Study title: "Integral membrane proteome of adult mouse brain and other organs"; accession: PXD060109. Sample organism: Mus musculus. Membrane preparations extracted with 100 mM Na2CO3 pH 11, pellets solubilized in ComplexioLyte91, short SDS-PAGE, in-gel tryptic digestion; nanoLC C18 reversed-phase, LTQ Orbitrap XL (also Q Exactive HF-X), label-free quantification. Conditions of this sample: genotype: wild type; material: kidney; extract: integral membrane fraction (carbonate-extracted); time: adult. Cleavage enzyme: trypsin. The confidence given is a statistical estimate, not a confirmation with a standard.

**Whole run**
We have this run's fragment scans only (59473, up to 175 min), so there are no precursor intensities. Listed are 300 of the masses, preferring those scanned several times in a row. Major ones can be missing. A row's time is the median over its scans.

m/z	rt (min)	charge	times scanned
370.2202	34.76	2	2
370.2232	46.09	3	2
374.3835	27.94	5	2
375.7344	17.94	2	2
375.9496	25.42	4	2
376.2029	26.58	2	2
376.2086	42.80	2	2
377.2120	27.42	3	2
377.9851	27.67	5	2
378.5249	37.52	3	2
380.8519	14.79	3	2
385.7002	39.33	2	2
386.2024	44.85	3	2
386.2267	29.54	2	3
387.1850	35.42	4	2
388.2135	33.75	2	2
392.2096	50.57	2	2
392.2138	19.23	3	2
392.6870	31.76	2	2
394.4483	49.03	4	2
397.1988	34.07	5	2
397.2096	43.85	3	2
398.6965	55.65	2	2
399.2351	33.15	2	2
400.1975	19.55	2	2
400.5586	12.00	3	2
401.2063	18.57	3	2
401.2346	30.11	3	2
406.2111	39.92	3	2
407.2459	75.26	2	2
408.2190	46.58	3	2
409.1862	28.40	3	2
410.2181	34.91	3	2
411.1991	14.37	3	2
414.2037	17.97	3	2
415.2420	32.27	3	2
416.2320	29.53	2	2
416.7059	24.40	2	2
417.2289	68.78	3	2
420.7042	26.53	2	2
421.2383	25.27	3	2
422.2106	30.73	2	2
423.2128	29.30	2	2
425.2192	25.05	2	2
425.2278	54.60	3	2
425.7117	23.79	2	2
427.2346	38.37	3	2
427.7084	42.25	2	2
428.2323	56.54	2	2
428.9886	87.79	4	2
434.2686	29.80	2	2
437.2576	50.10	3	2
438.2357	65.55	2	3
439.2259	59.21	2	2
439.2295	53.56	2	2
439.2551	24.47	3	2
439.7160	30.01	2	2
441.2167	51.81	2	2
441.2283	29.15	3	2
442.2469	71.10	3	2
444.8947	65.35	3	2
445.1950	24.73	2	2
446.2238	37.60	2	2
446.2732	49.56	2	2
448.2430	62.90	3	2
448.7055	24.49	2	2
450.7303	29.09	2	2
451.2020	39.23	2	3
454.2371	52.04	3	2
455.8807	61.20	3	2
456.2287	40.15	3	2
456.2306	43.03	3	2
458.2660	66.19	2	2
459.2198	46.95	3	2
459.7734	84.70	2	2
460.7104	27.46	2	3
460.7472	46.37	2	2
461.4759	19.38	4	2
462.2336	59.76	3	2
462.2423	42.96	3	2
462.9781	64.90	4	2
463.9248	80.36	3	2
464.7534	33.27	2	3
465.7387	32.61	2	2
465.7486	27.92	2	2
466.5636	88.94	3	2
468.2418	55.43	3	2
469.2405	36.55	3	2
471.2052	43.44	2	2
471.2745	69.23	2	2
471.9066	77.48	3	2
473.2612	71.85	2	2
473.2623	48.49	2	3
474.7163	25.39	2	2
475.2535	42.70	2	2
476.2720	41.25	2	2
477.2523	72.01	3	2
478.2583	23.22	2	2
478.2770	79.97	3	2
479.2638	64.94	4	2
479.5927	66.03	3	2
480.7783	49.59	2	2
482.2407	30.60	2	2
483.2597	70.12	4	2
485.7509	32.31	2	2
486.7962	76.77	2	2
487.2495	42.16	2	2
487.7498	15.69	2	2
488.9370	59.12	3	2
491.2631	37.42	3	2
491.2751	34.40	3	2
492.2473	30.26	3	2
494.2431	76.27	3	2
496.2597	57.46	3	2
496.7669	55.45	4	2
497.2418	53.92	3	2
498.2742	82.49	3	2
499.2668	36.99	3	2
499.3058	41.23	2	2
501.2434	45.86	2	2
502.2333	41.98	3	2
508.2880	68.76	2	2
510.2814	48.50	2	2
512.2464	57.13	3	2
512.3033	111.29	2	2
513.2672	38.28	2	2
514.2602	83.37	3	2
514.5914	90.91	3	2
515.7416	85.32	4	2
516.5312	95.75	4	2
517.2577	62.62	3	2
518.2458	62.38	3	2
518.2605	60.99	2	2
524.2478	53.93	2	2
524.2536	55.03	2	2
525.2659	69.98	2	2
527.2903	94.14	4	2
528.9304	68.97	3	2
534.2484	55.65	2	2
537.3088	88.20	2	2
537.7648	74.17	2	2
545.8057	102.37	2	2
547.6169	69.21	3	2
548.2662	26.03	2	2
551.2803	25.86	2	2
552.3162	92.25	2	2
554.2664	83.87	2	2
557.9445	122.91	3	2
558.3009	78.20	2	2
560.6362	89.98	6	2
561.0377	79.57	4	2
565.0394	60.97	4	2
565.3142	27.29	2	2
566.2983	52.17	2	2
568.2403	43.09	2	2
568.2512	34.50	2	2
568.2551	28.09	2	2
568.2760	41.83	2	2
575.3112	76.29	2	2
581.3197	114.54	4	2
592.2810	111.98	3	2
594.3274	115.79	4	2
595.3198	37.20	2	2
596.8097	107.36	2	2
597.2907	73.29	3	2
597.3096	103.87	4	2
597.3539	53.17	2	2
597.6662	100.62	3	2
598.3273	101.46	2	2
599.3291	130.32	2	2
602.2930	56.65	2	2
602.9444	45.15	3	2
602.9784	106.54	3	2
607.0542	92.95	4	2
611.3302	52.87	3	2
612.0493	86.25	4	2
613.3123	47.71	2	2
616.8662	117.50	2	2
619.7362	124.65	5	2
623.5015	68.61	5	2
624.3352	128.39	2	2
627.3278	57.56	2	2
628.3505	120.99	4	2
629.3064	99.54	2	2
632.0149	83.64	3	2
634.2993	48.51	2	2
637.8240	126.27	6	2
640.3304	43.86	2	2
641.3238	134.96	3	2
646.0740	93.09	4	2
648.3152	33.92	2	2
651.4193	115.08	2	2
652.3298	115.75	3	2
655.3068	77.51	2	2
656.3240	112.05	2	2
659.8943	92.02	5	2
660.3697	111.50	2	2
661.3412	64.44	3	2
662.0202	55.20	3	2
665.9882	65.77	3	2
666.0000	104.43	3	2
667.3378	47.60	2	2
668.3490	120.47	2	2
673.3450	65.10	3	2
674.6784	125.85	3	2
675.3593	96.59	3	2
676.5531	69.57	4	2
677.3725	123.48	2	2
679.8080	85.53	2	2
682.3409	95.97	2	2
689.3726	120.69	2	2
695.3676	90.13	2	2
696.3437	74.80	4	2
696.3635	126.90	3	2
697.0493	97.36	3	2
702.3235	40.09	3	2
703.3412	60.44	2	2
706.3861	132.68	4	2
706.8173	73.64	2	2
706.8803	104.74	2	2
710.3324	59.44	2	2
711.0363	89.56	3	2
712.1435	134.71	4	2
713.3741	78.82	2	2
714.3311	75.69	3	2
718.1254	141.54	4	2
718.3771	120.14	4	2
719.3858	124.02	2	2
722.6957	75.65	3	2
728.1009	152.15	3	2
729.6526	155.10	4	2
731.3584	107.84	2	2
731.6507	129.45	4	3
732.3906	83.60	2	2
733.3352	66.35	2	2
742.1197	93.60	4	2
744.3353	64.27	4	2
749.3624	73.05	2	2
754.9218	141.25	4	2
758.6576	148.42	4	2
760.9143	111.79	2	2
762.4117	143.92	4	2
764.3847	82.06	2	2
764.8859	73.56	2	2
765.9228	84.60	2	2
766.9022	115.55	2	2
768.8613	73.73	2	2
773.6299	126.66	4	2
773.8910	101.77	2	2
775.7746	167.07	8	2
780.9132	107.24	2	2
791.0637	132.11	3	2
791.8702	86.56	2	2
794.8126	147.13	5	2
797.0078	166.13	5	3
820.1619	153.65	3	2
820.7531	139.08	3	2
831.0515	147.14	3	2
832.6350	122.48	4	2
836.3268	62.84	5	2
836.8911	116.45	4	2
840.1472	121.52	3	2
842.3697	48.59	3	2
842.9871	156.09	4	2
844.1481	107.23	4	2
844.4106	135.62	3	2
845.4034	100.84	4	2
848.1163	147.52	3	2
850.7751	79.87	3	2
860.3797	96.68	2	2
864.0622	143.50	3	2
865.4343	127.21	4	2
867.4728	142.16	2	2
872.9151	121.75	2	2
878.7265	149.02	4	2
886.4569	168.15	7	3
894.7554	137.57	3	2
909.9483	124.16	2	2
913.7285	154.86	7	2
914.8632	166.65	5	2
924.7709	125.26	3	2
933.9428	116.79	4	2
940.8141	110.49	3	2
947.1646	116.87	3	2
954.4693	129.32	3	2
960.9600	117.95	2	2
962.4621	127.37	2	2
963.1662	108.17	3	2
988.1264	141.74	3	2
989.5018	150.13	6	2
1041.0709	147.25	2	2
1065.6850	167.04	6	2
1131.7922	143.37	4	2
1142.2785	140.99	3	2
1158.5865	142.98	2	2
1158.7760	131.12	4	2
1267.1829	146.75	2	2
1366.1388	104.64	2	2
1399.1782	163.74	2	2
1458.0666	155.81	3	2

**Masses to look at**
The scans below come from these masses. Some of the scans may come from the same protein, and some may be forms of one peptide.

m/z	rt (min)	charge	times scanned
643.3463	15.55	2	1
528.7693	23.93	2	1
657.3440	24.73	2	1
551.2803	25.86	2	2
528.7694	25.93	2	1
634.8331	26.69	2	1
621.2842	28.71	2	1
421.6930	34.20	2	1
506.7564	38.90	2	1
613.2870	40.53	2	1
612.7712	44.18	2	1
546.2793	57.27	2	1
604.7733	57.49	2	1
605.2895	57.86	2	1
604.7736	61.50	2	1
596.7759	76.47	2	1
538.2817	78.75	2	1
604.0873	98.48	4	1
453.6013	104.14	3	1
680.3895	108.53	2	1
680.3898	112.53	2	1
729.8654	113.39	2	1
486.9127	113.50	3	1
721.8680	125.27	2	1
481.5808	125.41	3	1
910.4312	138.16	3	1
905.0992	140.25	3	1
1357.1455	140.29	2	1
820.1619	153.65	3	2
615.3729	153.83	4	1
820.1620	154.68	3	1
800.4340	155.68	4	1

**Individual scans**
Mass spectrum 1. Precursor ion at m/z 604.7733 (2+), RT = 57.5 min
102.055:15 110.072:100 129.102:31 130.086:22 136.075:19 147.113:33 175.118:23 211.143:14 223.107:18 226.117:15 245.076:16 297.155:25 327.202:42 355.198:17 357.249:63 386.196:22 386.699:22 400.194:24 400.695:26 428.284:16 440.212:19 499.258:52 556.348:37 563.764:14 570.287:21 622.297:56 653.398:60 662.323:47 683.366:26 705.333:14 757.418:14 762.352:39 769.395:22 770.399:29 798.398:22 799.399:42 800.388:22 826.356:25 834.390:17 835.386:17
Possible identities:
* [-17.0265]-QTGLGM[+15.9949]GSTMAR, 0.90
From: Solute carrier family 22 member 6 (Slc22a6, Q8VC69)
Peak annotations:
* 175.12 = y1
* 622.30 = y6
* 826.36 = y8
* 440.21 = b5
* 705.33 = y7-64
* 762.35 = y8-64

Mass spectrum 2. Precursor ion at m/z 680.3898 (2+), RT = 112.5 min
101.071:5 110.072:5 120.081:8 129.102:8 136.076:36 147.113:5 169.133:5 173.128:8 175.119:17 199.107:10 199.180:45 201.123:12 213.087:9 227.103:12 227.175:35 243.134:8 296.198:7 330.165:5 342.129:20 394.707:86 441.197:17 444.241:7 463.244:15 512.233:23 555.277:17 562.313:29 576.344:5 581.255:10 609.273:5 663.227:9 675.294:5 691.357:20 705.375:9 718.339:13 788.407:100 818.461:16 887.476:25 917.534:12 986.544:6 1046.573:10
Possible identities:
* LSIEVLQ[+0.9840]TSLQK, 0.75
* LSIEVLQTSLQ[+0.9840]K, 0.10
The fragments leave the site open.
From: Solute carrier family 22 member 6 (Slc22a6, Q8VC69)
Peak annotations for the first candidate:
* 147.11 = y1
* 705.38 = y6
* 818.46 = y7
* 917.53 = y8
* 1046.57 = y9
* 201.12 = b2
* 129.10 = y1-18
* 296.20 = b3-18
* 173.13 = a2
* 101.07 = imm(Q)

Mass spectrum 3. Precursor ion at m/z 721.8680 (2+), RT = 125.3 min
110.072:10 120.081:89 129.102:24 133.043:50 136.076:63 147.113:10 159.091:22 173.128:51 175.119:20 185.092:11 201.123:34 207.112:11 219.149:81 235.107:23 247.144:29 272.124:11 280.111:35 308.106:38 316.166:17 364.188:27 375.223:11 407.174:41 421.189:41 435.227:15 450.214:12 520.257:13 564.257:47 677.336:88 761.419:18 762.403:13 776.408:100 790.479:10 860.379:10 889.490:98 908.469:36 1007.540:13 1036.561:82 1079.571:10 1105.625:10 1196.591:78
Possible identities:
* FVC[+57.0215]FLVINSMGR, 0.99
From: Solute carrier family 22 member 6 (Slc22a6, Q8VC69)
Peak annotations:
* 175.12 = y1
* 450.21 = y4
* 564.26 = y5
* 677.34 = y6
* 776.41 = y7
* 889.49 = y8
* 1036.56 = y9
* 1196.59 = y10
* 247.14 = b2
* 407.17 = b3
* 219.15 = a2
* 280.11 = int(C[+57.0215]F-28)
* 308.11 = int(C[+57.0215]F)
* 421.19 = int(C[+57.0215]FL)
* 520.26 = int(VC[+57.0215]FL)
* 120.08 = imm(F)
* 133.04 = imm(C(cam))
Apparently also in the isolation window: SIYAVFGSEIDLK, 2+, precursor 721.38. Ions: y1 147.11, b2 201.12, b3 364.19, y3 375.22, b4 435.23, y8 908.47, y9 1007.54

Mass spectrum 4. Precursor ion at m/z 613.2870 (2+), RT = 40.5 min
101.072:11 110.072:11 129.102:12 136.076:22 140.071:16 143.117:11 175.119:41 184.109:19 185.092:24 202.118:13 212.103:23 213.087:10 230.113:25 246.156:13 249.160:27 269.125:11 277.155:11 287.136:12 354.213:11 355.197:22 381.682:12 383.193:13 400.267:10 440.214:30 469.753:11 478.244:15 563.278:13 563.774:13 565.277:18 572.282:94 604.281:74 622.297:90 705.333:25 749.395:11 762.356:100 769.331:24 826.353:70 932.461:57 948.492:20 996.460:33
Relative to scan 1, this peptide measures about 17.03 Da heavier. Recurring here: scan 1's y1, y6 and y8.
Possible identities:
* QTGLGM[+15.9949]GSTMAR, 0.99
From: Solute carrier family 22 member 6 (Slc22a6, Q8VC69)
Peak annotations:
* 175.12 = y1
* 246.16 = y2
* 478.24 = y4
* 565.28 = y5
* 622.30 = y6
* 769.33 = y7
* 826.35 = y8
* 996.46 = y10
* 230.11 = b2
* 287.14 = b3
* 604.28 = b6
* 705.33 = y7-64
* 762.36 = y8-64
* 932.46 = y10-64
* 212.10 = b2-18
* 213.09 = b2-17
* 269.13 = b3-18
* 383.19 = b4-17
* 440.21 = b5-17
* 101.07 = a1
* 202.12 = a2

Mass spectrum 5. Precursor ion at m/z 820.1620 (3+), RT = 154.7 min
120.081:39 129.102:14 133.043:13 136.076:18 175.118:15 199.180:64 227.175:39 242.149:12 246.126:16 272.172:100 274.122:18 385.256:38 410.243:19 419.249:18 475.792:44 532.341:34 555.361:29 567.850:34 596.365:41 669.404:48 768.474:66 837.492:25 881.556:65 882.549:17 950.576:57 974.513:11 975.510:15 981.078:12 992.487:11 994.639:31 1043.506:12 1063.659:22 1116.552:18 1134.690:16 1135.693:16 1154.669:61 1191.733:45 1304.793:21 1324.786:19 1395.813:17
Possible identities:
* RPAQLASLLLAGIC[+57.0215]ILVNGIIPR, 0.99
From: Solute carrier family 22 member 6 (Slc22a6, Q8VC69)
Peak annotations:
* 175.12 = y1
* 272.17 = y2
* 385.26 = y3
* 555.36 = y5
* 669.40 = y6
* 768.47 = y7
* 881.56 = y8
* 994.64 = y9
* 1154.67 = y10
* 1324.79 = y12
* 1395.81 = y13
* 837.49 = b8
* 419.25 = b8^2+
* 950.58 = b9
* 475.79 = b9^2+
* 1063.66 = b10
* 532.34 = b10^2+
* 1134.69 = b11
* 567.85 = b11^2+
* 1191.73 = b12
* 596.37 = b12^2+
* 1304.79 = b13
* 981.08 = b19^2+
* 410.24 = b8-18^2+
* 199.18 = int(LL-28)
* 227.18 = int(LL)
* 242.15 = int(QL)
* 246.13 = int(IC[+57.0215]-28)
* 274.12 = int(IC[+57.0215])
* 133.04 = imm(C(cam))
* 1135.69 = b11 iso1

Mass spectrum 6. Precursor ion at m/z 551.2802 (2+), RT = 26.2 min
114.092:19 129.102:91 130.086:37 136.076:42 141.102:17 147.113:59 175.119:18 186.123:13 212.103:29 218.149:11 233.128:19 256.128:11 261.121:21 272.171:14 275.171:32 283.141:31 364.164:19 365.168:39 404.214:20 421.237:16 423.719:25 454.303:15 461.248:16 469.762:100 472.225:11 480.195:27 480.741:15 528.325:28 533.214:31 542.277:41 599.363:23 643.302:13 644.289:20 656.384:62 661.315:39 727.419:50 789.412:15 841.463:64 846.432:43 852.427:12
Possible identities:
* [+27.9949]-INGKQEEGAK, 0.90
From: Solute carrier family 22 member 6 (Slc22a6, Q8VC69)
Peak annotations:
* 147.11 = y1
* 218.15 = y2
* 275.17 = y3
* 404.21 = y4
* 661.32 = y6
* 789.41 = y7
* 846.43 = y8
* 423.72 = y8^2+
* 480.74 = y9^2+
* 256.13 = b2
* 129.10 = y1-18
* 130.09 = y1-17
* 643.30 = y6-18
* 644.29 = y6-17
* 472.23 = y9-17^2+
* 114.09 = a1
* 542.28 = prec-18^2+

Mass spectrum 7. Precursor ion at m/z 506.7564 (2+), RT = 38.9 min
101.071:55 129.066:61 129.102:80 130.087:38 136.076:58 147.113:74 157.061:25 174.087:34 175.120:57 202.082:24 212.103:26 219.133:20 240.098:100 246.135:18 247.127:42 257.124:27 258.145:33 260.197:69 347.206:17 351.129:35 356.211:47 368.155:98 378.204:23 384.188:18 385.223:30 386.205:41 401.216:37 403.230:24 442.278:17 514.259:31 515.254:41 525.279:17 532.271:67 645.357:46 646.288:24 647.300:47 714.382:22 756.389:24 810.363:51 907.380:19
Possible identities:
* [-17.0265]-QQQLEQQK, 0.99
From: Solute carrier family 22 member 6 (Slc22a6, Q8VC69)
Peak annotations:
* 147.11 = y1
* 403.23 = y3
* 532.27 = y4
* 645.36 = y5
* 240.10 = b2
* 368.16 = b3
* 129.10 = y1-18
* 130.09 = y1-17
* 258.15 = y2-17
* 386.21 = y3-17
* 514.26 = y4-18
* 756.39 = y6-17
* 378.20 = y6-18^2+
* 351.13 = b3-17
* 212.10 = a2
* 257.12 = int(QQ)
* 101.07 = imm(Q)

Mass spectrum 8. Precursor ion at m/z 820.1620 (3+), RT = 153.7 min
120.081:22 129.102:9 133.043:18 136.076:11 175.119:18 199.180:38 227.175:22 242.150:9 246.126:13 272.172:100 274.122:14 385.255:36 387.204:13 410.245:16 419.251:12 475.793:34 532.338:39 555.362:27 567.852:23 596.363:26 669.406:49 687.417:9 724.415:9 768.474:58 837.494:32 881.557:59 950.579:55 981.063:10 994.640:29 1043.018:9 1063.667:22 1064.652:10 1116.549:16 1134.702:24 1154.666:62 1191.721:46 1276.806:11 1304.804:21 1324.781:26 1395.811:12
Same precursor as scan 5. The peaks in common include that scan's y5, y6, y7, y8, y9, y10, y12 and y13.
Possible identities:
* RPAQLASLLLAGIC[+57.0215]ILVNGIIPR, 0.99
From: Solute carrier family 22 member 6 (Slc22a6, Q8VC69)
Peak annotations:
* 175.12 = y1
* 272.17 = y2
* 385.26 = y3
* 555.36 = y5
* 669.41 = y6
* 768.47 = y7
* 881.56 = y8
* 994.64 = y9
* 1154.67 = y10
* 1324.78 = y12
* 1395.81 = y13
* 724.42 = b7
* 837.49 = b8
* 419.25 = b8^2+
* 950.58 = b9
* 475.79 = b9^2+
* 1063.67 = b10
* 532.34 = b10^2+
* 1134.70 = b11
* 567.85 = b11^2+
* 1191.72 = b12
* 596.36 = b12^2+
* 1304.80 = b13
* 981.06 = b19^2+
* 410.25 = b8-18^2+
* 1276.81 = a13
* 199.18 = int(LL-28)
* 227.18 = int(LL)
* 242.15 = int(QL)
* 246.13 = int(IC[+57.0215]-28)
* 274.12 = int(IC[+57.0215])
* 387.20 = int(IC[+57.0215]I)
* 133.04 = imm(C(cam))

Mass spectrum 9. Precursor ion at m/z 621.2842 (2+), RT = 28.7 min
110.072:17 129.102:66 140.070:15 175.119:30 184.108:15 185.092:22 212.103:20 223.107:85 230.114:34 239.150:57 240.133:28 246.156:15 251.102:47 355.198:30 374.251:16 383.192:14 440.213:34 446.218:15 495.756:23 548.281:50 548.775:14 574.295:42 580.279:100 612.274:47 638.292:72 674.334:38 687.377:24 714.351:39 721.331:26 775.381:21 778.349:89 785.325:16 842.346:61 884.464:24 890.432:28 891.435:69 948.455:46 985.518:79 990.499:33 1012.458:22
Compared with scan 4, the neutral mass is about 15.99 Da heavier. The peaks in common include scan 4's b2, y1 and y2. Moved by the same mass: scan 4's y6 to 638.29, y7 to 785.33, y8 to 842.35, y10 to 1012.46.
Possible identities:
* QTGLGM[+15.9949]GSTM[+15.9949]AR, 0.99
From: Solute carrier family 22 member 6 (Slc22a6, Q8VC69)
Peak annotations:
* 175.12 = y1
* 246.16 = y2
* 638.29 = y6
* 785.33 = y7
* 842.35 = y8
* 1012.46 = y10
* 230.11 = b2
* 574.30 = y6-64
* 721.33 = y7-64
* 778.35 = y8-64
* 891.44 = y9-64
* 948.46 = y10-64
* 212.10 = b2-18
* 383.19 = b4-17
* 440.21 = b5-17
* 612.27 = prec-18^2+

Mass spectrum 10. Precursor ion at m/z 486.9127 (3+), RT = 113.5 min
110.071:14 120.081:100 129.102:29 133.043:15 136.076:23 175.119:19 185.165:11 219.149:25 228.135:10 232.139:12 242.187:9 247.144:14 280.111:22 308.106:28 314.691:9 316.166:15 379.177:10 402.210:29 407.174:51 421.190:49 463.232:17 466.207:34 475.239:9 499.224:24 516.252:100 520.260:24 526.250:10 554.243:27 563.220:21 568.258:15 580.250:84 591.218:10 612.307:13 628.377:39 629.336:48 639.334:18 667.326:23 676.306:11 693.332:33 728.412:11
Compared with scan 3, this peptide measures about 15.99 Da heavier. The peaks in common include scan 3's b2, b3 and y1. Moved by the same mass: scan 3's y4 to 466.21, y5 to 580.25, y6 to 693.33.
Possible identities:
* FVC[+57.0215]FLVINSM[+15.9949]GR, 0.99
From: Solute carrier family 22 member 6 (Slc22a6, Q8VC69)
Peak annotations:
* 175.12 = y1
* 232.14 = y2
* 379.18 = y3
* 466.21 = y4
* 580.25 = y5
* 693.33 = y6
* 247.14 = b2
* 407.17 = b3
* 554.24 = b4
* 667.33 = b5
* 402.21 = y4-64
* 516.25 = y5-64
* 563.22 = y5-17
* 629.34 = y6-64
* 676.31 = y6-17
* 219.15 = a2
* 526.25 = a4
* 639.33 = a5
* 228.14 = int(IN)
* 280.11 = int(C[+57.0215]F-28)
* 308.11 = int(C[+57.0215]F)
* 421.19 = int(C[+57.0215]FL)
* 520.26 = int(VC[+57.0215]FL)
* 120.08 = imm(F)
* 133.04 = imm(C(cam))

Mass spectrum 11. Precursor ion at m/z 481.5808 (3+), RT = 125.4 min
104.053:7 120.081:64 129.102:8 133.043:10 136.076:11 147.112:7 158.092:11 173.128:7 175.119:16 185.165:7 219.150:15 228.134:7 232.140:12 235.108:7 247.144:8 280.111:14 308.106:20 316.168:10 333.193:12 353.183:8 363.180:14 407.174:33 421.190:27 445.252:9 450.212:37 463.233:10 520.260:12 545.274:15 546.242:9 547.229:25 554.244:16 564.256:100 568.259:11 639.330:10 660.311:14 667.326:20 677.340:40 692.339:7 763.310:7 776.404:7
The same neutral mass as scan 3, at another charge and at about the same time. The peaks in common include scan 3's b2, b3, y1, y4, y5, y6 and y7.
Possible identities:
* FVC[+57.0215]FLVINSMGR, 0.99
From: Solute carrier family 22 member 6 (Slc22a6, Q8VC69)
Peak annotations:
* 175.12 = y1
* 232.14 = y2
* 363.18 = y3
* 450.21 = y4
* 564.26 = y5
* 677.34 = y6
* 776.40 = y7
* 445.25 = y8^2+
* 247.14 = b2
* 407.17 = b3
* 554.24 = b4
* 667.33 = b5
* 158.09 = y1-17
* 546.24 = y5-18
* 547.23 = y5-17
* 660.31 = y6-17
* 639.33 = y11-18^2+
* 219.15 = a2
* 228.13 = int(IN)
* 280.11 = int(C[+57.0215]F-28)
* 308.11 = int(C[+57.0215]F)
* 421.19 = int(C[+57.0215]FL)
* 520.26 = int(VC[+57.0215]FL)
* 104.05 = imm(M)
* 120.08 = imm(F)
* 133.04 = imm(C(cam))

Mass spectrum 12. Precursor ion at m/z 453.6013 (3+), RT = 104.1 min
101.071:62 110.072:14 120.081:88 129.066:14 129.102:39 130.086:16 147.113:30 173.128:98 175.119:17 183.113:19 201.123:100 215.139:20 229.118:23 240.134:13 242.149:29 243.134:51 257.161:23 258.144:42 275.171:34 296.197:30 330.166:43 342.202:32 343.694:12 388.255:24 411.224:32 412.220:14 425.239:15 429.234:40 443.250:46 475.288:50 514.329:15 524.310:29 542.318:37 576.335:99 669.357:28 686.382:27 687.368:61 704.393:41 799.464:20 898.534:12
Possible identities:
* LSIEVLQTSLQK, 0.99
From: Solute carrier family 22 member 6 (Slc22a6, Q8VC69)
Peak annotations:
* 147.11 = y1
* 275.17 = y2
* 388.26 = y3
* 475.29 = y4
* 576.34 = y5
* 704.39 = y6
* 201.12 = b2
* 443.25 = b4
* 542.32 = b5
* 129.10 = y1-18
* 130.09 = y1-17
* 257.16 = y2-18
* 258.14 = y2-17
* 686.38 = y6-18
* 687.37 = y6-17
* 343.69 = y6-18^2+
* 799.46 = y7-18
* 898.53 = y8-18
* 183.11 = b2-18
* 296.20 = b3-18
* 425.24 = b4-18
* 524.31 = b5-18
* 173.13 = a2
* 215.14 = int(IE-28)
* 229.12 = int(EV)
* 242.15 = int(LQ)
* 243.13 = int(IE)
* 330.17 = int(SIE)
* 342.20 = int(IEV)
* 429.23 = int(SIEV)
* 101.07 = imm(Q)

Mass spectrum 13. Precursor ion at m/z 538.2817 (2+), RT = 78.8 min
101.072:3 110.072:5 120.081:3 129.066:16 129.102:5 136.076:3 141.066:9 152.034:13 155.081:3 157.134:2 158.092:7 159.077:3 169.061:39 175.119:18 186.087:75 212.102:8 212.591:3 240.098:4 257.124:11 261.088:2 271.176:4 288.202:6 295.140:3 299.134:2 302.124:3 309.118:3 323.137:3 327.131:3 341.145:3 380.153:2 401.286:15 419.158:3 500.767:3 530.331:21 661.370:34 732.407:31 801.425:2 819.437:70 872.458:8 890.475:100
Possible identities:
* GQASAMELLR, 0.99
From: Solute carrier family 22 member 6 (Slc22a6, Q8VC69)
Peak annotations:
* 175.12 = y1
* 288.20 = y2
* 401.29 = y3
* 530.33 = y4
* 661.37 = y5
* 732.41 = y6
* 819.44 = y7
* 890.48 = y8
* 186.09 = b2
* 257.12 = b3
* 271.18 = y2-17
* 801.43 = y7-18
* 872.46 = y8-18
* 500.77 = y9-18^2+
* 169.06 = b2-17
* 240.10 = b3-17
* 327.13 = b4-17
* 158.09 = a2
* 141.07 = int(AS-18)
* 159.08 = int(AS)
* 261.09 = int(ME)
* 419.16 = int(SAME)
* 101.07 = imm(Q)

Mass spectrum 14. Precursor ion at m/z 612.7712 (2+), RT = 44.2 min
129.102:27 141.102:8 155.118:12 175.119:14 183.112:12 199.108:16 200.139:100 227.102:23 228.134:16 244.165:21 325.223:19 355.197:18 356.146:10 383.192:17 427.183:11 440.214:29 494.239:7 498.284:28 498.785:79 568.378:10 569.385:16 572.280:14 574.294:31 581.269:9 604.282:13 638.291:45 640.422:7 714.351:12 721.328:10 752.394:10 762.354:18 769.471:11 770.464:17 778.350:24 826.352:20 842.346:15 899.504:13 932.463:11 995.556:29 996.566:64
Against scan 1, the neutral mass is about 16.00 Da heavier. Shared peaks include scan 1's b5 and y1. Shifted by that mass: scan 1's y6 to 638.29, y8 to 842.35.
Possible identities:
* [-17.0265]-QTGLGM[+15.9949]GSTM[+15.9949]AR, 0.99
From: Solute carrier family 22 member 6 (Slc22a6, Q8VC69)
Peak annotations:
* 175.12 = y1
* 494.24 = y4
* 581.27 = y5
* 638.29 = y6
* 842.35 = y8
* 383.19 = b4
* 440.21 = b5
* 574.29 = y6-64
* 721.33 = y7-64
* 778.35 = y8-64
* 355.20 = a4

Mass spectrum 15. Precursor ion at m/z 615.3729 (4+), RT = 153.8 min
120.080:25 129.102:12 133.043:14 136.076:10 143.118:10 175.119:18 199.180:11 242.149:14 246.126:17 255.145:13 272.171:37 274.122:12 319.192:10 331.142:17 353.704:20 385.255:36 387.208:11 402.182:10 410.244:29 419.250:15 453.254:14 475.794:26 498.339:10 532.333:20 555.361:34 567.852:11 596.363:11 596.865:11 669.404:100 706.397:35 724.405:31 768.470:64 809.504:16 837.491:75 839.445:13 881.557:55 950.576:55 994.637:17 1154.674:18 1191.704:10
The same neutral mass as scan 5, in a different charge state. Recurring here: scan 5's y2, y3, y5, y6, y7, y8, y9 and y10.
Possible identities:
* RPAQLASLLLAGIC[+57.0215]ILVNGIIPR, 0.99
From: Solute carrier family 22 member 6 (Slc22a6, Q8VC69)
Peak annotations:
* 175.12 = y1
* 272.17 = y2
* 385.26 = y3
* 498.34 = y4
* 555.36 = y5
* 669.40 = y6
* 768.47 = y7
* 881.56 = y8
* 994.64 = y9
* 1154.67 = y10
* 453.25 = b4
* 319.19 = b6^2+
* 724.41 = b7
* 837.49 = b8
* 419.25 = b8^2+
* 950.58 = b9
* 475.79 = b9^2+
* 532.33 = b10^2+
* 567.85 = b11^2+
* 596.36 = b12^2+
* 255.15 = y2-17
* 706.40 = b7-18
* 353.70 = b7-18^2+
* 410.24 = b8-18^2+
* 242.15 = int(QL)
* 246.13 = int(IC[+57.0215]-28)
* 274.12 = int(IC[+57.0215])
* 331.14 = int(GIC[+57.0215])
* 387.21 = int(IC[+57.0215]I)
* 402.18 = int(AGIC[+57.0215])
* 133.04 = imm(C(cam))
* 596.87 = b12^2+ iso1

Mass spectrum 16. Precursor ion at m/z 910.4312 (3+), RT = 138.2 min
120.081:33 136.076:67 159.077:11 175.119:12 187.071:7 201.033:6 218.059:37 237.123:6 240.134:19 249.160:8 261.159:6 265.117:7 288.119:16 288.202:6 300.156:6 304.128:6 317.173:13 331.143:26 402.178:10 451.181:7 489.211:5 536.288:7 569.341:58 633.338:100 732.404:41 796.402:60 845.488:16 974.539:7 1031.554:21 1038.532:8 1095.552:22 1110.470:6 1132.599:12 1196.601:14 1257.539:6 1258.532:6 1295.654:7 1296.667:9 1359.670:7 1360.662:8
Possible identities:
* GC[+57.0215]LASSFNC[+57.0215]IFLYTGELYPTM[+15.9949]IR, 0.99
From: Solute carrier family 22 member 6 (Slc22a6, Q8VC69)
Peak annotations:
* 175.12 = y1
* 288.20 = y2
* 536.29 = y4
* 633.34 = y5
* 317.17 = y5^2+
* 796.40 = y6
* 1038.53 = y8
* 1095.55 = y9
* 1196.60 = y10
* 1359.67 = y11
* 218.06 = b2
* 331.14 = b3
* 402.18 = b4
* 489.21 = b5
* 1110.47 = b10
* 1257.54 = b11
* 569.34 = y5-64
* 732.40 = y6-64
* 845.49 = y7-64
* 1031.55 = y9-64
* 1132.60 = y10-64
* 159.08 = int(AS)
* 187.07 = int(GE)
* 237.12 = int(YT-28)
* 261.16 = int(IF)
* 265.12 = int(YT)
* 288.12 = int(TGE)
* 300.16 = int(GEL)
* 451.18 = int(YTGE)
* 120.08 = imm(F)
* 136.08 = imm(Y)
* 1258.53 = b11 iso1
* 1360.66 = y11 iso1

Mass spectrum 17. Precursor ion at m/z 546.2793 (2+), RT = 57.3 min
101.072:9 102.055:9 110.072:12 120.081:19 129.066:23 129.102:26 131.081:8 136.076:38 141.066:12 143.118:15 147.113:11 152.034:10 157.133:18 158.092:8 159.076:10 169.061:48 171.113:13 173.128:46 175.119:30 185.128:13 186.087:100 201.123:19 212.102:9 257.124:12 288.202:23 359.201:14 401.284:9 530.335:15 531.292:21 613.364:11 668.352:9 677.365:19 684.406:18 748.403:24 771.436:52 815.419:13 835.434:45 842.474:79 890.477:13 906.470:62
Compared with scan 13, this peptide measures about 16.00 Da heavier. The peaks in common include scan 13's b2, b3, y1, y2 and y3. Moved by the same mass: scan 13's y5 to 677.37, y6 to 748.40, y7 to 835.43, y8 to 906.47.
Possible identities:
* GQASAM[+15.9949]ELLR, 0.99
From: Solute carrier family 22 member 6 (Slc22a6, Q8VC69)
Peak annotations:
* 175.12 = y1
* 288.20 = y2
* 401.28 = y3
* 677.37 = y5
* 748.40 = y6
* 835.43 = y7
* 906.47 = y8
* 186.09 = b2
* 257.12 = b3
* 613.36 = y5-64
* 684.41 = y6-64
* 771.44 = y7-64
* 842.47 = y8-64
* 169.06 = b2-17
* 158.09 = a2
* 131.08 = int(AS-28)
* 141.07 = int(AS-18)
* 159.08 = int(AS)
* 101.07 = imm(Q)
* 102.06 = imm(E)

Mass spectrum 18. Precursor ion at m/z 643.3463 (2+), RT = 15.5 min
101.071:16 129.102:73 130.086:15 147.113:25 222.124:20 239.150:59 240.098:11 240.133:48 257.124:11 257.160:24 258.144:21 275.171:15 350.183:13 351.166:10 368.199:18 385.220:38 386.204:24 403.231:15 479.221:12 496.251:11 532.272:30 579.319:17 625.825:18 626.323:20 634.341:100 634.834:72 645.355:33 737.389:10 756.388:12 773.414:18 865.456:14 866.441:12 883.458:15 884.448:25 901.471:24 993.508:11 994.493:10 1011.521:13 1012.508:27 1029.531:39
Against scan 7, the neutral mass is about 273.18 Da heavier. Recurring here: scan 7's y1, y3, y4 and y5.
Possible identities:
* QKQQQLEQQK, 0.99
From: Solute carrier family 22 member 6 (Slc22a6, Q8VC69)
Peak annotations:
* 147.11 = y1
* 275.17 = y2
* 403.23 = y3
* 532.27 = y4
* 645.36 = y5
* 773.41 = y6
* 901.47 = y7
* 1029.53 = y8
* 579.32 = y9^2+
* 257.16 = b2
* 385.22 = b3
* 883.46 = b7
* 1011.52 = b8
* 129.10 = y1-18
* 130.09 = y1-17
* 258.14 = y2-17
* 386.20 = y3-17
* 756.39 = y6-17
* 884.45 = y7-17
* 1012.51 = y8-17
* 239.15 = b2-18
* 240.13 = b2-17
* 496.25 = b4-17
* 737.39 = b6-17
* 865.46 = b7-18
* 866.44 = b7-17
* 993.51 = b8-18
* 994.49 = b8-17
* 101.07 = a1
* 634.34 = prec-18^2+
* 634.83 = prec-17^2+
* 257.12 = int(QQ)

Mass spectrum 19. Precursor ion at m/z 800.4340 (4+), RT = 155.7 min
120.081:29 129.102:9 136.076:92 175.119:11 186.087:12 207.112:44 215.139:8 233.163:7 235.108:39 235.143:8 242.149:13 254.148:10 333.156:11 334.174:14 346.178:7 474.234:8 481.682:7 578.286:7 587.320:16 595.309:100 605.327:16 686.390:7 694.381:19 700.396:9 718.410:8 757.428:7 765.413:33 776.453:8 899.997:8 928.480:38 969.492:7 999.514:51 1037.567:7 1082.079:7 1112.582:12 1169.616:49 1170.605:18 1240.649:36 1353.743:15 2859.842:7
Possible identities:
* AYVGTLIGYVYSLGQFLLAGIAYAVPHWR, 0.99
From: Solute carrier family 22 member 6 (Slc22a6, Q8VC69)
Peak annotations:
* 175.12 = y1
* 595.31 = y4
* 694.38 = y5
* 765.41 = y6
* 928.48 = y7
* 999.51 = y8
* 1112.58 = y9
* 1169.62 = y10
* 1240.65 = y11
* 1353.74 = y12
* 900.00 = y16^2+
* 235.11 = b2
* 334.17 = b3
* 605.33 = b6
* 718.41 = b7
* 1037.57 = b10
* 578.29 = y4-17
* 474.23 = b5-18
* 587.32 = b6-18
* 700.40 = b7-18
* 757.43 = b8-18
* 207.11 = a2
* 186.09 = int(GQ)
* 215.14 = int(TL)
* 242.15 = int(LAG)
* 333.16 = int(GQF)
* 120.08 = imm(F)
* 136.08 = imm(Y)

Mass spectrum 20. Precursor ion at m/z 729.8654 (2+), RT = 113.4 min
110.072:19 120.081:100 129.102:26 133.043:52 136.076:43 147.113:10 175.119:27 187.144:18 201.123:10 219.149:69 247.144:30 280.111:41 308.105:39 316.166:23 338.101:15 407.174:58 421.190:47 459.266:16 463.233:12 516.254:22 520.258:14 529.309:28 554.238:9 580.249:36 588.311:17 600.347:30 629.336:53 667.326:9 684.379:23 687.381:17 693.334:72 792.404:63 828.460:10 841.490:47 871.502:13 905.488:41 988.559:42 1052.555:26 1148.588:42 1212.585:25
Same neutral mass as scan 10, in a different charge state and at about the same time. Shared peaks include that scan's b2, b3, b4, b5, y1, y5 and y6.
Possible identities:
* FVC[+57.0215]FLVINSM[+15.9949]GR, 0.99
From: Solute carrier family 22 member 6 (Slc22a6, Q8VC69)
Peak annotations:
* 175.12 = y1
* 580.25 = y5
* 693.33 = y6
* 792.40 = y7
* 905.49 = y8
* 1052.56 = y9
* 1212.59 = y10
* 247.14 = b2
* 407.17 = b3
* 554.24 = b4
* 667.33 = b5
* 516.25 = y5-64
* 629.34 = y6-64
* 841.49 = y8-64
* 988.56 = y9-64
* 1148.59 = y10-64
* 219.15 = a2
* 280.11 = int(C[+57.0215]F-28)
* 308.11 = int(C[+57.0215]F)
* 421.19 = int(C[+57.0215]FL)
* 520.26 = int(VC[+57.0215]FL)
* 120.08 = imm(F)
* 133.04 = imm(C(cam))

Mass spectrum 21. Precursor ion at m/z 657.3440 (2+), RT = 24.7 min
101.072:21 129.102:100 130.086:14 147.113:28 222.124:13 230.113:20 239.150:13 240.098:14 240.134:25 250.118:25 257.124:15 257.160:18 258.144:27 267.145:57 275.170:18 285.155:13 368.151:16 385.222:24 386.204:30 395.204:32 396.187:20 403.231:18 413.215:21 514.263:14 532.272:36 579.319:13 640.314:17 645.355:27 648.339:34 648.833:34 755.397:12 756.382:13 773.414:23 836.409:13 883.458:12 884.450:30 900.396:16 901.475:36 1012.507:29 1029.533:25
Against scan 18, this peptide measures about 28.00 Da heavier. Recurring here: that scan's y2, y3, y4, y5, y6, y7, y8 and y9^2+. Moved by the same mass: that scan's b2 to 285.16, b3 to 413.22.
Possible identities:
* [+27.9949]-QKQQQLEQQK, 0.65
* QK[+27.9949]QQQLEQQK, 0.25
The fragments leave the site open.
From: Solute carrier family 22 member 6 (Slc22a6, Q8VC69)
Peak annotations for the first candidate:
* 147.11 = y1
* 275.17 = y2
* 403.23 = y3
* 532.27 = y4
* 645.36 = y5
* 773.41 = y6
* 901.48 = y7
* 1029.53 = y8
* 579.32 = y9^2+
* 285.16 = b2
* 413.22 = b3
* 129.10 = y1-18
* 130.09 = y1-17
* 258.14 = y2-17
* 386.20 = y3-17
* 514.26 = y4-18
* 755.40 = y6-18
* 756.38 = y6-17
* 883.46 = y7-18
* 884.45 = y7-17
* 1012.51 = y8-17
* 267.15 = b2-18
* 395.20 = b3-18
* 396.19 = b3-17
* 257.16 = a2
* 385.22 = a3
* 648.34 = prec-18^2+
* 648.83 = prec-17^2+
* 257.12 = int(QQ)
* 101.07 = imm(Q)

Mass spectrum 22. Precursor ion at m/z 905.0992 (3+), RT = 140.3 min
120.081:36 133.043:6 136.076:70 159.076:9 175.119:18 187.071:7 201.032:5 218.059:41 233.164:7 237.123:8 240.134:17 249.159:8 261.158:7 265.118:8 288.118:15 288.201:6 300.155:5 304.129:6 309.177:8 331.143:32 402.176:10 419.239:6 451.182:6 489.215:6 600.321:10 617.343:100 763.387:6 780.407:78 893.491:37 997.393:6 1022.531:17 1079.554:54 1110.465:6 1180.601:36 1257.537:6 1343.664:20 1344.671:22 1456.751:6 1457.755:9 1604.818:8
Against scan 16, the neutral mass is about 16.00 Da lighter. Recurring here: scan 16's b2, b3, b4, b5, b10, b11, y1 and y2. Shifted by that mass, divided by the ion's charge: that scan's y5 to 617.34, y5^2+ to 309.18, y6 to 780.41, y8 to 1022.53, y9 to 1079.55.
Possible identities:
* GC[+57.0215]LASSFNC[+57.0215]IFLYTGELYPTMIR, 0.99
From: Solute carrier family 22 member 6 (Slc22a6, Q8VC69)
Peak annotations:
* 175.12 = y1
* 288.20 = y2
* 419.24 = y3
* 617.34 = y5
* 309.18 = y5^2+
* 780.41 = y6
* 893.49 = y7
* 1022.53 = y8
* 1079.55 = y9
* 1180.60 = y10
* 1343.66 = y11
* 1456.75 = y12
* 218.06 = b2
* 331.14 = b3
* 402.18 = b4
* 489.22 = b5
* 997.39 = b9
* 1110.47 = b10
* 1257.54 = b11
* 600.32 = y5-17
* 763.39 = y6-17
* 159.08 = int(AS)
* 187.07 = int(GE)
* 233.16 = int(IF-28)
* 237.12 = int(YT-28)
* 261.16 = int(IF)
* 265.12 = int(YT)
* 288.12 = int(TGE)
* 300.16 = int(GEL)
* 451.18 = int(YTGE)
* 120.08 = imm(F)
* 133.04 = imm(C(cam))
* 136.08 = imm(Y)
* 1344.67 = y11 iso1
* 1457.76 = y12 iso1

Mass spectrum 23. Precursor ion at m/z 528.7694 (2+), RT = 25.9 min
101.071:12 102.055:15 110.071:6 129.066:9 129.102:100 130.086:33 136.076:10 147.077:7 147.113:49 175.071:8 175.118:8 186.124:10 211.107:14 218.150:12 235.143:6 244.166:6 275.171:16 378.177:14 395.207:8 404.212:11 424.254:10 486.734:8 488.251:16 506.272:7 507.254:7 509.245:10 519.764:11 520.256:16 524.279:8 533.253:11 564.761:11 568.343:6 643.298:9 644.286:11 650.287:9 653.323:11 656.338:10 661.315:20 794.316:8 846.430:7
Against scan 6, this peptide measures about 45.02 Da lighter. Recurring here: scan 6's y1, y2, y3, y4, y6 and y8. Moved by the same mass: scan 6's b2 to 211.11.
Possible identities:
* IN[-17.0265]GKQEEGAK, 0.75
From: Solute carrier family 22 member 6 (Slc22a6, Q8VC69), if the peptide is right
Peak annotations:
* 147.11 = y1
* 218.15 = y2
* 275.17 = y3
* 404.21 = y4
* 533.25 = y5
* 661.32 = y6
* 395.21 = y7^2+
* 846.43 = y8
* 211.11 = b2
* 524.28 = b5
* 653.32 = b6
* 129.10 = y1-18
* 130.09 = y1-17
* 643.30 = y6-18
* 644.29 = y6-17
* 506.27 = b5-18
* 507.25 = b5-17
* 519.76 = prec-18^2+
* 520.26 = prec-17^2+
* 129.07 = int(GA)
* 186.12 = int(GK)
* 101.07 = imm(Q)
* 102.06 = imm(E)

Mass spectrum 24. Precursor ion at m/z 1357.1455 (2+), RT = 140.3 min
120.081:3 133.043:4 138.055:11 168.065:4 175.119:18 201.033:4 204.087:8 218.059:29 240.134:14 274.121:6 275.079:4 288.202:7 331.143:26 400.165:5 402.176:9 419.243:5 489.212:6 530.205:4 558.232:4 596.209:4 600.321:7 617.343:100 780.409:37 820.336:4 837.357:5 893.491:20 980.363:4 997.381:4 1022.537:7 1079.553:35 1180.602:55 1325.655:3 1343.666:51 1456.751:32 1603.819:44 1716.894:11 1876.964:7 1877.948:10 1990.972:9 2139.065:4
The same neutral mass as scan 22, in a different charge state and at about the same time. The peaks in common include scan 22's y5, y6, y7, y8, y9, y10, y11 and y12.
Possible identities:
* GC[+57.0215]LASSFNC[+57.0215]IFLYTGELYPTMIR, 0.99
From: Solute carrier family 22 member 6 (Slc22a6, Q8VC69)
Peak annotations:
* 175.12 = y1
* 288.20 = y2
* 419.24 = y3
* 617.34 = y5
* 780.41 = y6
* 893.49 = y7
* 1022.54 = y8
* 1079.55 = y9
* 1180.60 = y10
* 1343.67 = y11
* 1456.75 = y12
* 1603.82 = y13
* 1716.89 = y14
* 1990.97 = y16
* 218.06 = b2
* 331.14 = b3
* 402.18 = b4
* 489.21 = b5
* 837.36 = b8
* 997.38 = b9
* 600.32 = y5-17
* 1325.66 = y11-18
* 558.23 = b6-18
* 820.34 = b8-17
* 980.36 = b9-17
* 274.12 = int(C[+57.0215]L)
* 275.08 = int(NC[+57.0215])
* 120.08 = imm(F)
* 133.04 = imm(C(cam))

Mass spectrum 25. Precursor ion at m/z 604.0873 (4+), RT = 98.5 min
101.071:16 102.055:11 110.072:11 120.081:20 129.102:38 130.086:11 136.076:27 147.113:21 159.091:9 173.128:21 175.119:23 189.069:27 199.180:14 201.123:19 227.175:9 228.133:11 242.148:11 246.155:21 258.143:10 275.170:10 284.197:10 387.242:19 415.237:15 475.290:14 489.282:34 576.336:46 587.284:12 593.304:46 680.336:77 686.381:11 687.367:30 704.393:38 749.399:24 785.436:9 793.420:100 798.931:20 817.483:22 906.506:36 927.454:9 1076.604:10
Compared with scan 12, the neutral mass is about 1054.54 Da heavier. Recurring here: scan 12's y1, y2, y4, y5 and y6.
Possible identities:
* INGKQEEGAKLSIEVLQTSLQK, 0.90
From: Solute carrier family 22 member 6 (Slc22a6, Q8VC69)
Peak annotations:
* 147.11 = y1
* 275.17 = y2
* 475.29 = y4
* 576.34 = y5
* 704.39 = y6
* 817.48 = y7
* 228.13 = b2
* 927.45 = b9
* 749.40 = b14^2+
* 798.93 = b15^2+
* 129.10 = y1-18
* 130.09 = y1-17
* 258.14 = y2-17
* 686.38 = y6-18
* 687.37 = y6-17
* 101.07 = imm(Q)
* 102.06 = imm(E)

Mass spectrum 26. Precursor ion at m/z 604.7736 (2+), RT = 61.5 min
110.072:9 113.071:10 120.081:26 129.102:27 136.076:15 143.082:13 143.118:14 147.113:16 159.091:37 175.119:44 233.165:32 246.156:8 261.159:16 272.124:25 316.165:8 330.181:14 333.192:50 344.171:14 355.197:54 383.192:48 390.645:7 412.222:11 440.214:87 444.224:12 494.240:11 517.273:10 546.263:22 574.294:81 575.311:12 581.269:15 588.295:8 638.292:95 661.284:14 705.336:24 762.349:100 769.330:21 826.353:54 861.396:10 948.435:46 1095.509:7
Same precursor as scan 1, but 4 min later. A modification may sit on another residue here, which would move the fragments between the two sites. Shared peaks include that scan's b5, y1 and y8.
Possible identities:
* [-17.0265]-QTGLGMGSTM[+15.9949]AR, 0.99
From: Solute carrier family 22 member 6 (Slc22a6, Q8VC69)
Peak annotations:
* 175.12 = y1
* 246.16 = y2
* 494.24 = y4
* 581.27 = y5
* 638.29 = y6
* 769.33 = y7
* 826.35 = y8
* 383.19 = b4
* 440.21 = b5
* 517.27 = y5-64
* 574.29 = y6-64
* 705.34 = y7-64
* 355.20 = a4
* 412.22 = a5

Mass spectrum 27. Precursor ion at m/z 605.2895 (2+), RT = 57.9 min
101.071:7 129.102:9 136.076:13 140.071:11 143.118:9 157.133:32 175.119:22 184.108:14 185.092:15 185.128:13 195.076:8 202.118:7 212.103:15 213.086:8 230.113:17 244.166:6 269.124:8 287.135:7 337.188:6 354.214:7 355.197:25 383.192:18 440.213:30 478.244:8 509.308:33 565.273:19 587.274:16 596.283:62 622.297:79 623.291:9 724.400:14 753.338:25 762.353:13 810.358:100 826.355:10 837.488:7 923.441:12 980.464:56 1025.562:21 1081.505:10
Compared with scan 4, the neutral mass is about 16.00 Da lighter. Shared peaks include that scan's b2, b3, y1, y4, y5 and y6. Shifted by that mass: scan 4's y7 to 753.34, y8 to 810.36, y10 to 980.46.
Possible identities:
* QTGLGMGSTMAR, 0.99
From: Solute carrier family 22 member 6 (Slc22a6, Q8VC69)
Peak annotations:
* 175.12 = y1
* 478.24 = y4
* 565.27 = y5
* 622.30 = y6
* 753.34 = y7
* 810.36 = y8
* 923.44 = y9
* 980.46 = y10
* 1081.51 = y11
* 230.11 = b2
* 287.14 = b3
* 212.10 = b2-18
* 213.09 = b2-17
* 269.12 = b3-18
* 383.19 = b4-17
* 440.21 = b5-17
* 101.07 = a1
* 202.12 = a2
* 596.28 = prec-18^2+
Apparently also in the isolation window: AISTLTNPPAPK, 2+, precursor 605.35. Ions: b2 185.13, y2 244.17, y5 509.31, y7 724.40, y8 837.49, y10 1025.56

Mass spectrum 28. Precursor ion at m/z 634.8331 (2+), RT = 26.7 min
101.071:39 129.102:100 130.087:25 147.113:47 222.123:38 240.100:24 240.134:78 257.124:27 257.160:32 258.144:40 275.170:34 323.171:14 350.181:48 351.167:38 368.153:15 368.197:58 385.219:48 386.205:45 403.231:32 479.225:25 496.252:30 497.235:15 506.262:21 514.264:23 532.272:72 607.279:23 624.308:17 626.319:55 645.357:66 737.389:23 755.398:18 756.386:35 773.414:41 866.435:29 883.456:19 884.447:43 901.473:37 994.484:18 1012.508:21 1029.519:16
Relative to scan 18, the neutral mass is about 17.03 Da lighter. Shared peaks include scan 18's y1, y2, y3, y4, y5, y6, y7 and y8. Moved by the same mass: that scan's b2 to 240.13, b3 to 368.20, b7 to 866.44, b8 to 994.48.
Possible identities:
* [-17.0265]-QKQQQLEQQK, 0.99
From: Solute carrier family 22 member 6 (Slc22a6, Q8VC69)
Peak annotations:
* 147.11 = y1
* 275.17 = y2
* 403.23 = y3
* 532.27 = y4
* 645.36 = y5
* 773.41 = y6
* 901.47 = y7
* 1029.52 = y8
* 240.13 = b2
* 368.20 = b3
* 496.25 = b4
* 624.31 = b5
* 737.39 = b6
* 866.44 = b7
* 994.48 = b8
* 129.10 = y1-18
* 130.09 = y1-17
* 257.16 = y2-18
* 258.14 = y2-17
* 385.22 = y3-18
* 386.21 = y3-17
* 514.26 = y4-18
* 755.40 = y6-18
* 756.39 = y6-17
* 883.46 = y7-18
* 884.45 = y7-17
* 1012.51 = y8-17
* 506.26 = y8-18^2+
* 222.12 = b2-18
* 350.18 = b3-18
* 351.17 = b3-17
* 479.23 = b4-17
* 607.28 = b5-17
* 626.32 = prec-17^2+
* 257.12 = int(QQ)
* 101.07 = imm(Q)

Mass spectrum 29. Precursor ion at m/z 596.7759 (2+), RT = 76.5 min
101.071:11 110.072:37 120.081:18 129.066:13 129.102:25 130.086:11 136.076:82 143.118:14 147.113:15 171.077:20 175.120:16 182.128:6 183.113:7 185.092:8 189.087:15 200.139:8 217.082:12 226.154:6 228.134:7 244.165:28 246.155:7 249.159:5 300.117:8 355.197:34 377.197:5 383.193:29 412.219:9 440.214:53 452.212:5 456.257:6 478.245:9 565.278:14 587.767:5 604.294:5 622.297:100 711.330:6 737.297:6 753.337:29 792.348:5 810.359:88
Relative to scan 1, the neutral mass is about 15.99 Da lighter. Recurring here: scan 1's b5, y1 and y6. Moved by the same mass: scan 1's y8 to 810.36.
Possible identities:
* [-17.0265]-QTGLGMGSTMAR, 0.99
From: Solute carrier family 22 member 6 (Slc22a6, Q8VC69)
Peak annotations:
* 175.12 = y1
* 246.16 = y2
* 377.20 = y3
* 478.25 = y4
* 565.28 = y5
* 622.30 = y6
* 753.34 = y7
* 810.36 = y8
* 383.19 = b4
* 440.21 = b5
* 604.29 = y6-18
* 792.35 = y8-18
* 185.09 = a2
* 355.20 = a4
* 412.22 = a5
* 587.77 = prec-18^2+
* 171.08 = int(ST-18)
* 189.09 = int(ST)
* 228.13 = int(GLG)
* 101.07 = imm(Q)

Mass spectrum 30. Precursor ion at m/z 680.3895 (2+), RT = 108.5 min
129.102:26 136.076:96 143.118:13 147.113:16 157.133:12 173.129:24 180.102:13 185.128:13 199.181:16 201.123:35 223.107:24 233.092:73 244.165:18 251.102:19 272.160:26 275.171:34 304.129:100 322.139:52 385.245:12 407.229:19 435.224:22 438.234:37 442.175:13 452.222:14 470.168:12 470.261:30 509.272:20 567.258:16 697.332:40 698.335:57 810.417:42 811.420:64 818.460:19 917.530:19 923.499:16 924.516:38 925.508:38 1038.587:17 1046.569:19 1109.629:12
Relative to scan 12, this peptide measures about 0.98 Da heavier. The peaks in common include that scan's b2, y1 and y2.
Possible identities:
* LSIEVLQ[+0.9840]TSLQK, 0.70
From: Solute carrier family 22 member 6 (Slc22a6, Q8VC69), if the peptide is right
Peak annotations:
* 147.11 = y1
* 275.17 = y2
* 818.46 = y7
* 917.53 = y8
* 1046.57 = y9
* 201.12 = b2
* 129.10 = y1-18
* 173.13 = a2

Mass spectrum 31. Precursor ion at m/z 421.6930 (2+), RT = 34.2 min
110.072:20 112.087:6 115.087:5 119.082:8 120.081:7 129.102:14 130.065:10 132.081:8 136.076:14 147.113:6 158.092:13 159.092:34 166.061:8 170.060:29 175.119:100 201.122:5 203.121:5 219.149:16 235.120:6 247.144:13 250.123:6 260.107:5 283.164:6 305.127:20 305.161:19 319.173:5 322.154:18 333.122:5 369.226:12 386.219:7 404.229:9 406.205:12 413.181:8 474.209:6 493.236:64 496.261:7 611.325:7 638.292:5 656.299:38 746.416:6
Possible identities:
* WYSSSGR, 0.99
From: Solute carrier family 22 member 6 (Slc22a6, Q8VC69)
Peak annotations:
* 175.12 = y1
* 319.17 = y3
* 406.21 = y4
* 493.24 = y5
* 656.30 = y6
* 158.09 = y1-17
* 638.29 = y6-18
* 322.15 = a2
* 413.18 = prec-17^2+
* 112.09 = imm(R-17)
* 136.08 = imm(Y)
* 159.09 = imm(W)

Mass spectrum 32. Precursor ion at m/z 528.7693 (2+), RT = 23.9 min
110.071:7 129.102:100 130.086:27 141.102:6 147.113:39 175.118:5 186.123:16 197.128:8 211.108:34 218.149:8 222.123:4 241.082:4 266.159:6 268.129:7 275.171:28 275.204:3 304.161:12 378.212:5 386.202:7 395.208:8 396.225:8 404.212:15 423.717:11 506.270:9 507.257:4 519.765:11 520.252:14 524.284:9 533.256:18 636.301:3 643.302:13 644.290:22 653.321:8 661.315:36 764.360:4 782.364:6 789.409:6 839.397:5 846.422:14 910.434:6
Compared with scan 6, the neutral mass is about 45.02 Da lighter. Recurring here: that scan's y1, y2, y3, y4, y6, y7, y8 and y8^2+. Shifted by that mass: scan 6's b2 to 211.11.
Possible identities:
* IN[-17.0265]GKQEEGAK, 0.75
From: Solute carrier family 22 member 6 (Slc22a6, Q8VC69), if the peptide is right
Peak annotations:
* 147.11 = y1
* 218.15 = y2
* 275.17 = y3
* 404.21 = y4
* 533.26 = y5
* 661.32 = y6
* 789.41 = y7
* 395.21 = y7^2+
* 846.42 = y8
* 423.72 = y8^2+
* 211.11 = b2
* 268.13 = b3
* 396.23 = b4
* 524.28 = b5
* 653.32 = b6
* 782.36 = b7
* 839.40 = b8
* 910.43 = b9
* 129.10 = y1-18
* 130.09 = y1-17
* 386.20 = y4-18
* 643.30 = y6-18
* 644.29 = y6-17
* 378.21 = b4-18
* 506.27 = b5-18
* 507.26 = b5-17
* 636.30 = b6-17
* 764.36 = b7-18
* 519.77 = prec-18^2+
* 520.25 = prec-17^2+
* 186.12 = int(GK)

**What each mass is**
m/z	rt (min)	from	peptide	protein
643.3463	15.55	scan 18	QKQQQLEQQK	Slc22a6
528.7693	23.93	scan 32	IN[-17.0265]GKQEEGAK (uncertain)	Slc22a6, if the peptide is right
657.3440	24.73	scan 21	[+27.9949]-QKQQQLEQQK (site uncertain)	Slc22a6
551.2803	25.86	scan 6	[+27.9949]-INGKQEEGAK	Slc22a6
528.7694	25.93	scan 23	IN[-17.0265]GKQEEGAK (uncertain)	Slc22a6, if the peptide is right
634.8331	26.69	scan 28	[-17.0265]-QKQQQLEQQK	Slc22a6
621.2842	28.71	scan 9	QTGLGM[+15.9949]GSTM[+15.9949]AR	Slc22a6
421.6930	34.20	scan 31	WYSSSGR	Slc22a6
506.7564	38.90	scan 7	[-17.0265]-QQQLEQQK	Slc22a6
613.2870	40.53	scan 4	QTGLGM[+15.9949]GSTMAR	Slc22a6
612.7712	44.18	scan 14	[-17.0265]-QTGLGM[+15.9949]GSTM[+15.9949]AR	Slc22a6
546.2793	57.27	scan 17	GQASAM[+15.9949]ELLR	Slc22a6
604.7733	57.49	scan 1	[-17.0265]-QTGLGM[+15.9949]GSTMAR	Slc22a6
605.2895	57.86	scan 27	QTGLGMGSTMAR	Slc22a6
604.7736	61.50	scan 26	[-17.0265]-QTGLGMGSTM[+15.9949]AR	Slc22a6
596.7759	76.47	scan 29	[-17.0265]-QTGLGMGSTMAR	Slc22a6
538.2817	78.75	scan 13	GQASAMELLR	Slc22a6
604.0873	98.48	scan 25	INGKQEEGAKLSIEVLQTSLQK	Slc22a6
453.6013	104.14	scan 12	LSIEVLQTSLQK	Slc22a6
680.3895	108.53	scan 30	LSIEVLQ[+0.9840]TSLQK (uncertain)	Slc22a6, if the peptide is right
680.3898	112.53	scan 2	LSIEVLQ[+0.9840]TSLQK (site uncertain)	Slc22a6
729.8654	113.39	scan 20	FVC[+57.0215]FLVINSM[+15.9949]GR	Slc22a6
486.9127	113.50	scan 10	FVC[+57.0215]FLVINSM[+15.9949]GR	Slc22a6
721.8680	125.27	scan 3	FVC[+57.0215]FLVINSMGR	Slc22a6
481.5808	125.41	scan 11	FVC[+57.0215]FLVINSMGR	Slc22a6
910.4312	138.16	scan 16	GC[+57.0215]LASSFNC[+57.0215]IFLYTGELYPTM[+15.9949]IR	Slc22a6
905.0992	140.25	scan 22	GC[+57.0215]LASSFNC[+57.0215]IFLYTGELYPTMIR	Slc22a6
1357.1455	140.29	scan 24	GC[+57.0215]LASSFNC[+57.0215]IFLYTGELYPTMIR	Slc22a6
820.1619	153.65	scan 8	RPAQLASLLLAGIC[+57.0215]ILVNGIIPR	Slc22a6
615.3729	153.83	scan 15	RPAQLASLLLAGIC[+57.0215]ILVNGIIPR	Slc22a6
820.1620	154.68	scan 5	RPAQLASLLLAGIC[+57.0215]ILVNGIIPR	Slc22a6
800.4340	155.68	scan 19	AYVGTLIGYVYSLGQFLLAGIAYAVPHWR	Slc22a6

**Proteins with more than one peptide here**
- Scans 1, 2, 3, 4, 5, 6, 7, 8, 9, 10, 11, 12, 13, 14, 15, 16, 17, 18, 19, 20, 21, 22, 24, 25, 26, 27, 28, 29 and 31: 12 peptides of Solute carrier family 22 member 6 (Slc22a6, Q8VC69). These scans cover residues 214-242, 268-274, 288-309, 316-325, 377-411, 426-460 and 521-530 of its 545 residues. Scans 23, 30 and 32 may belong here too.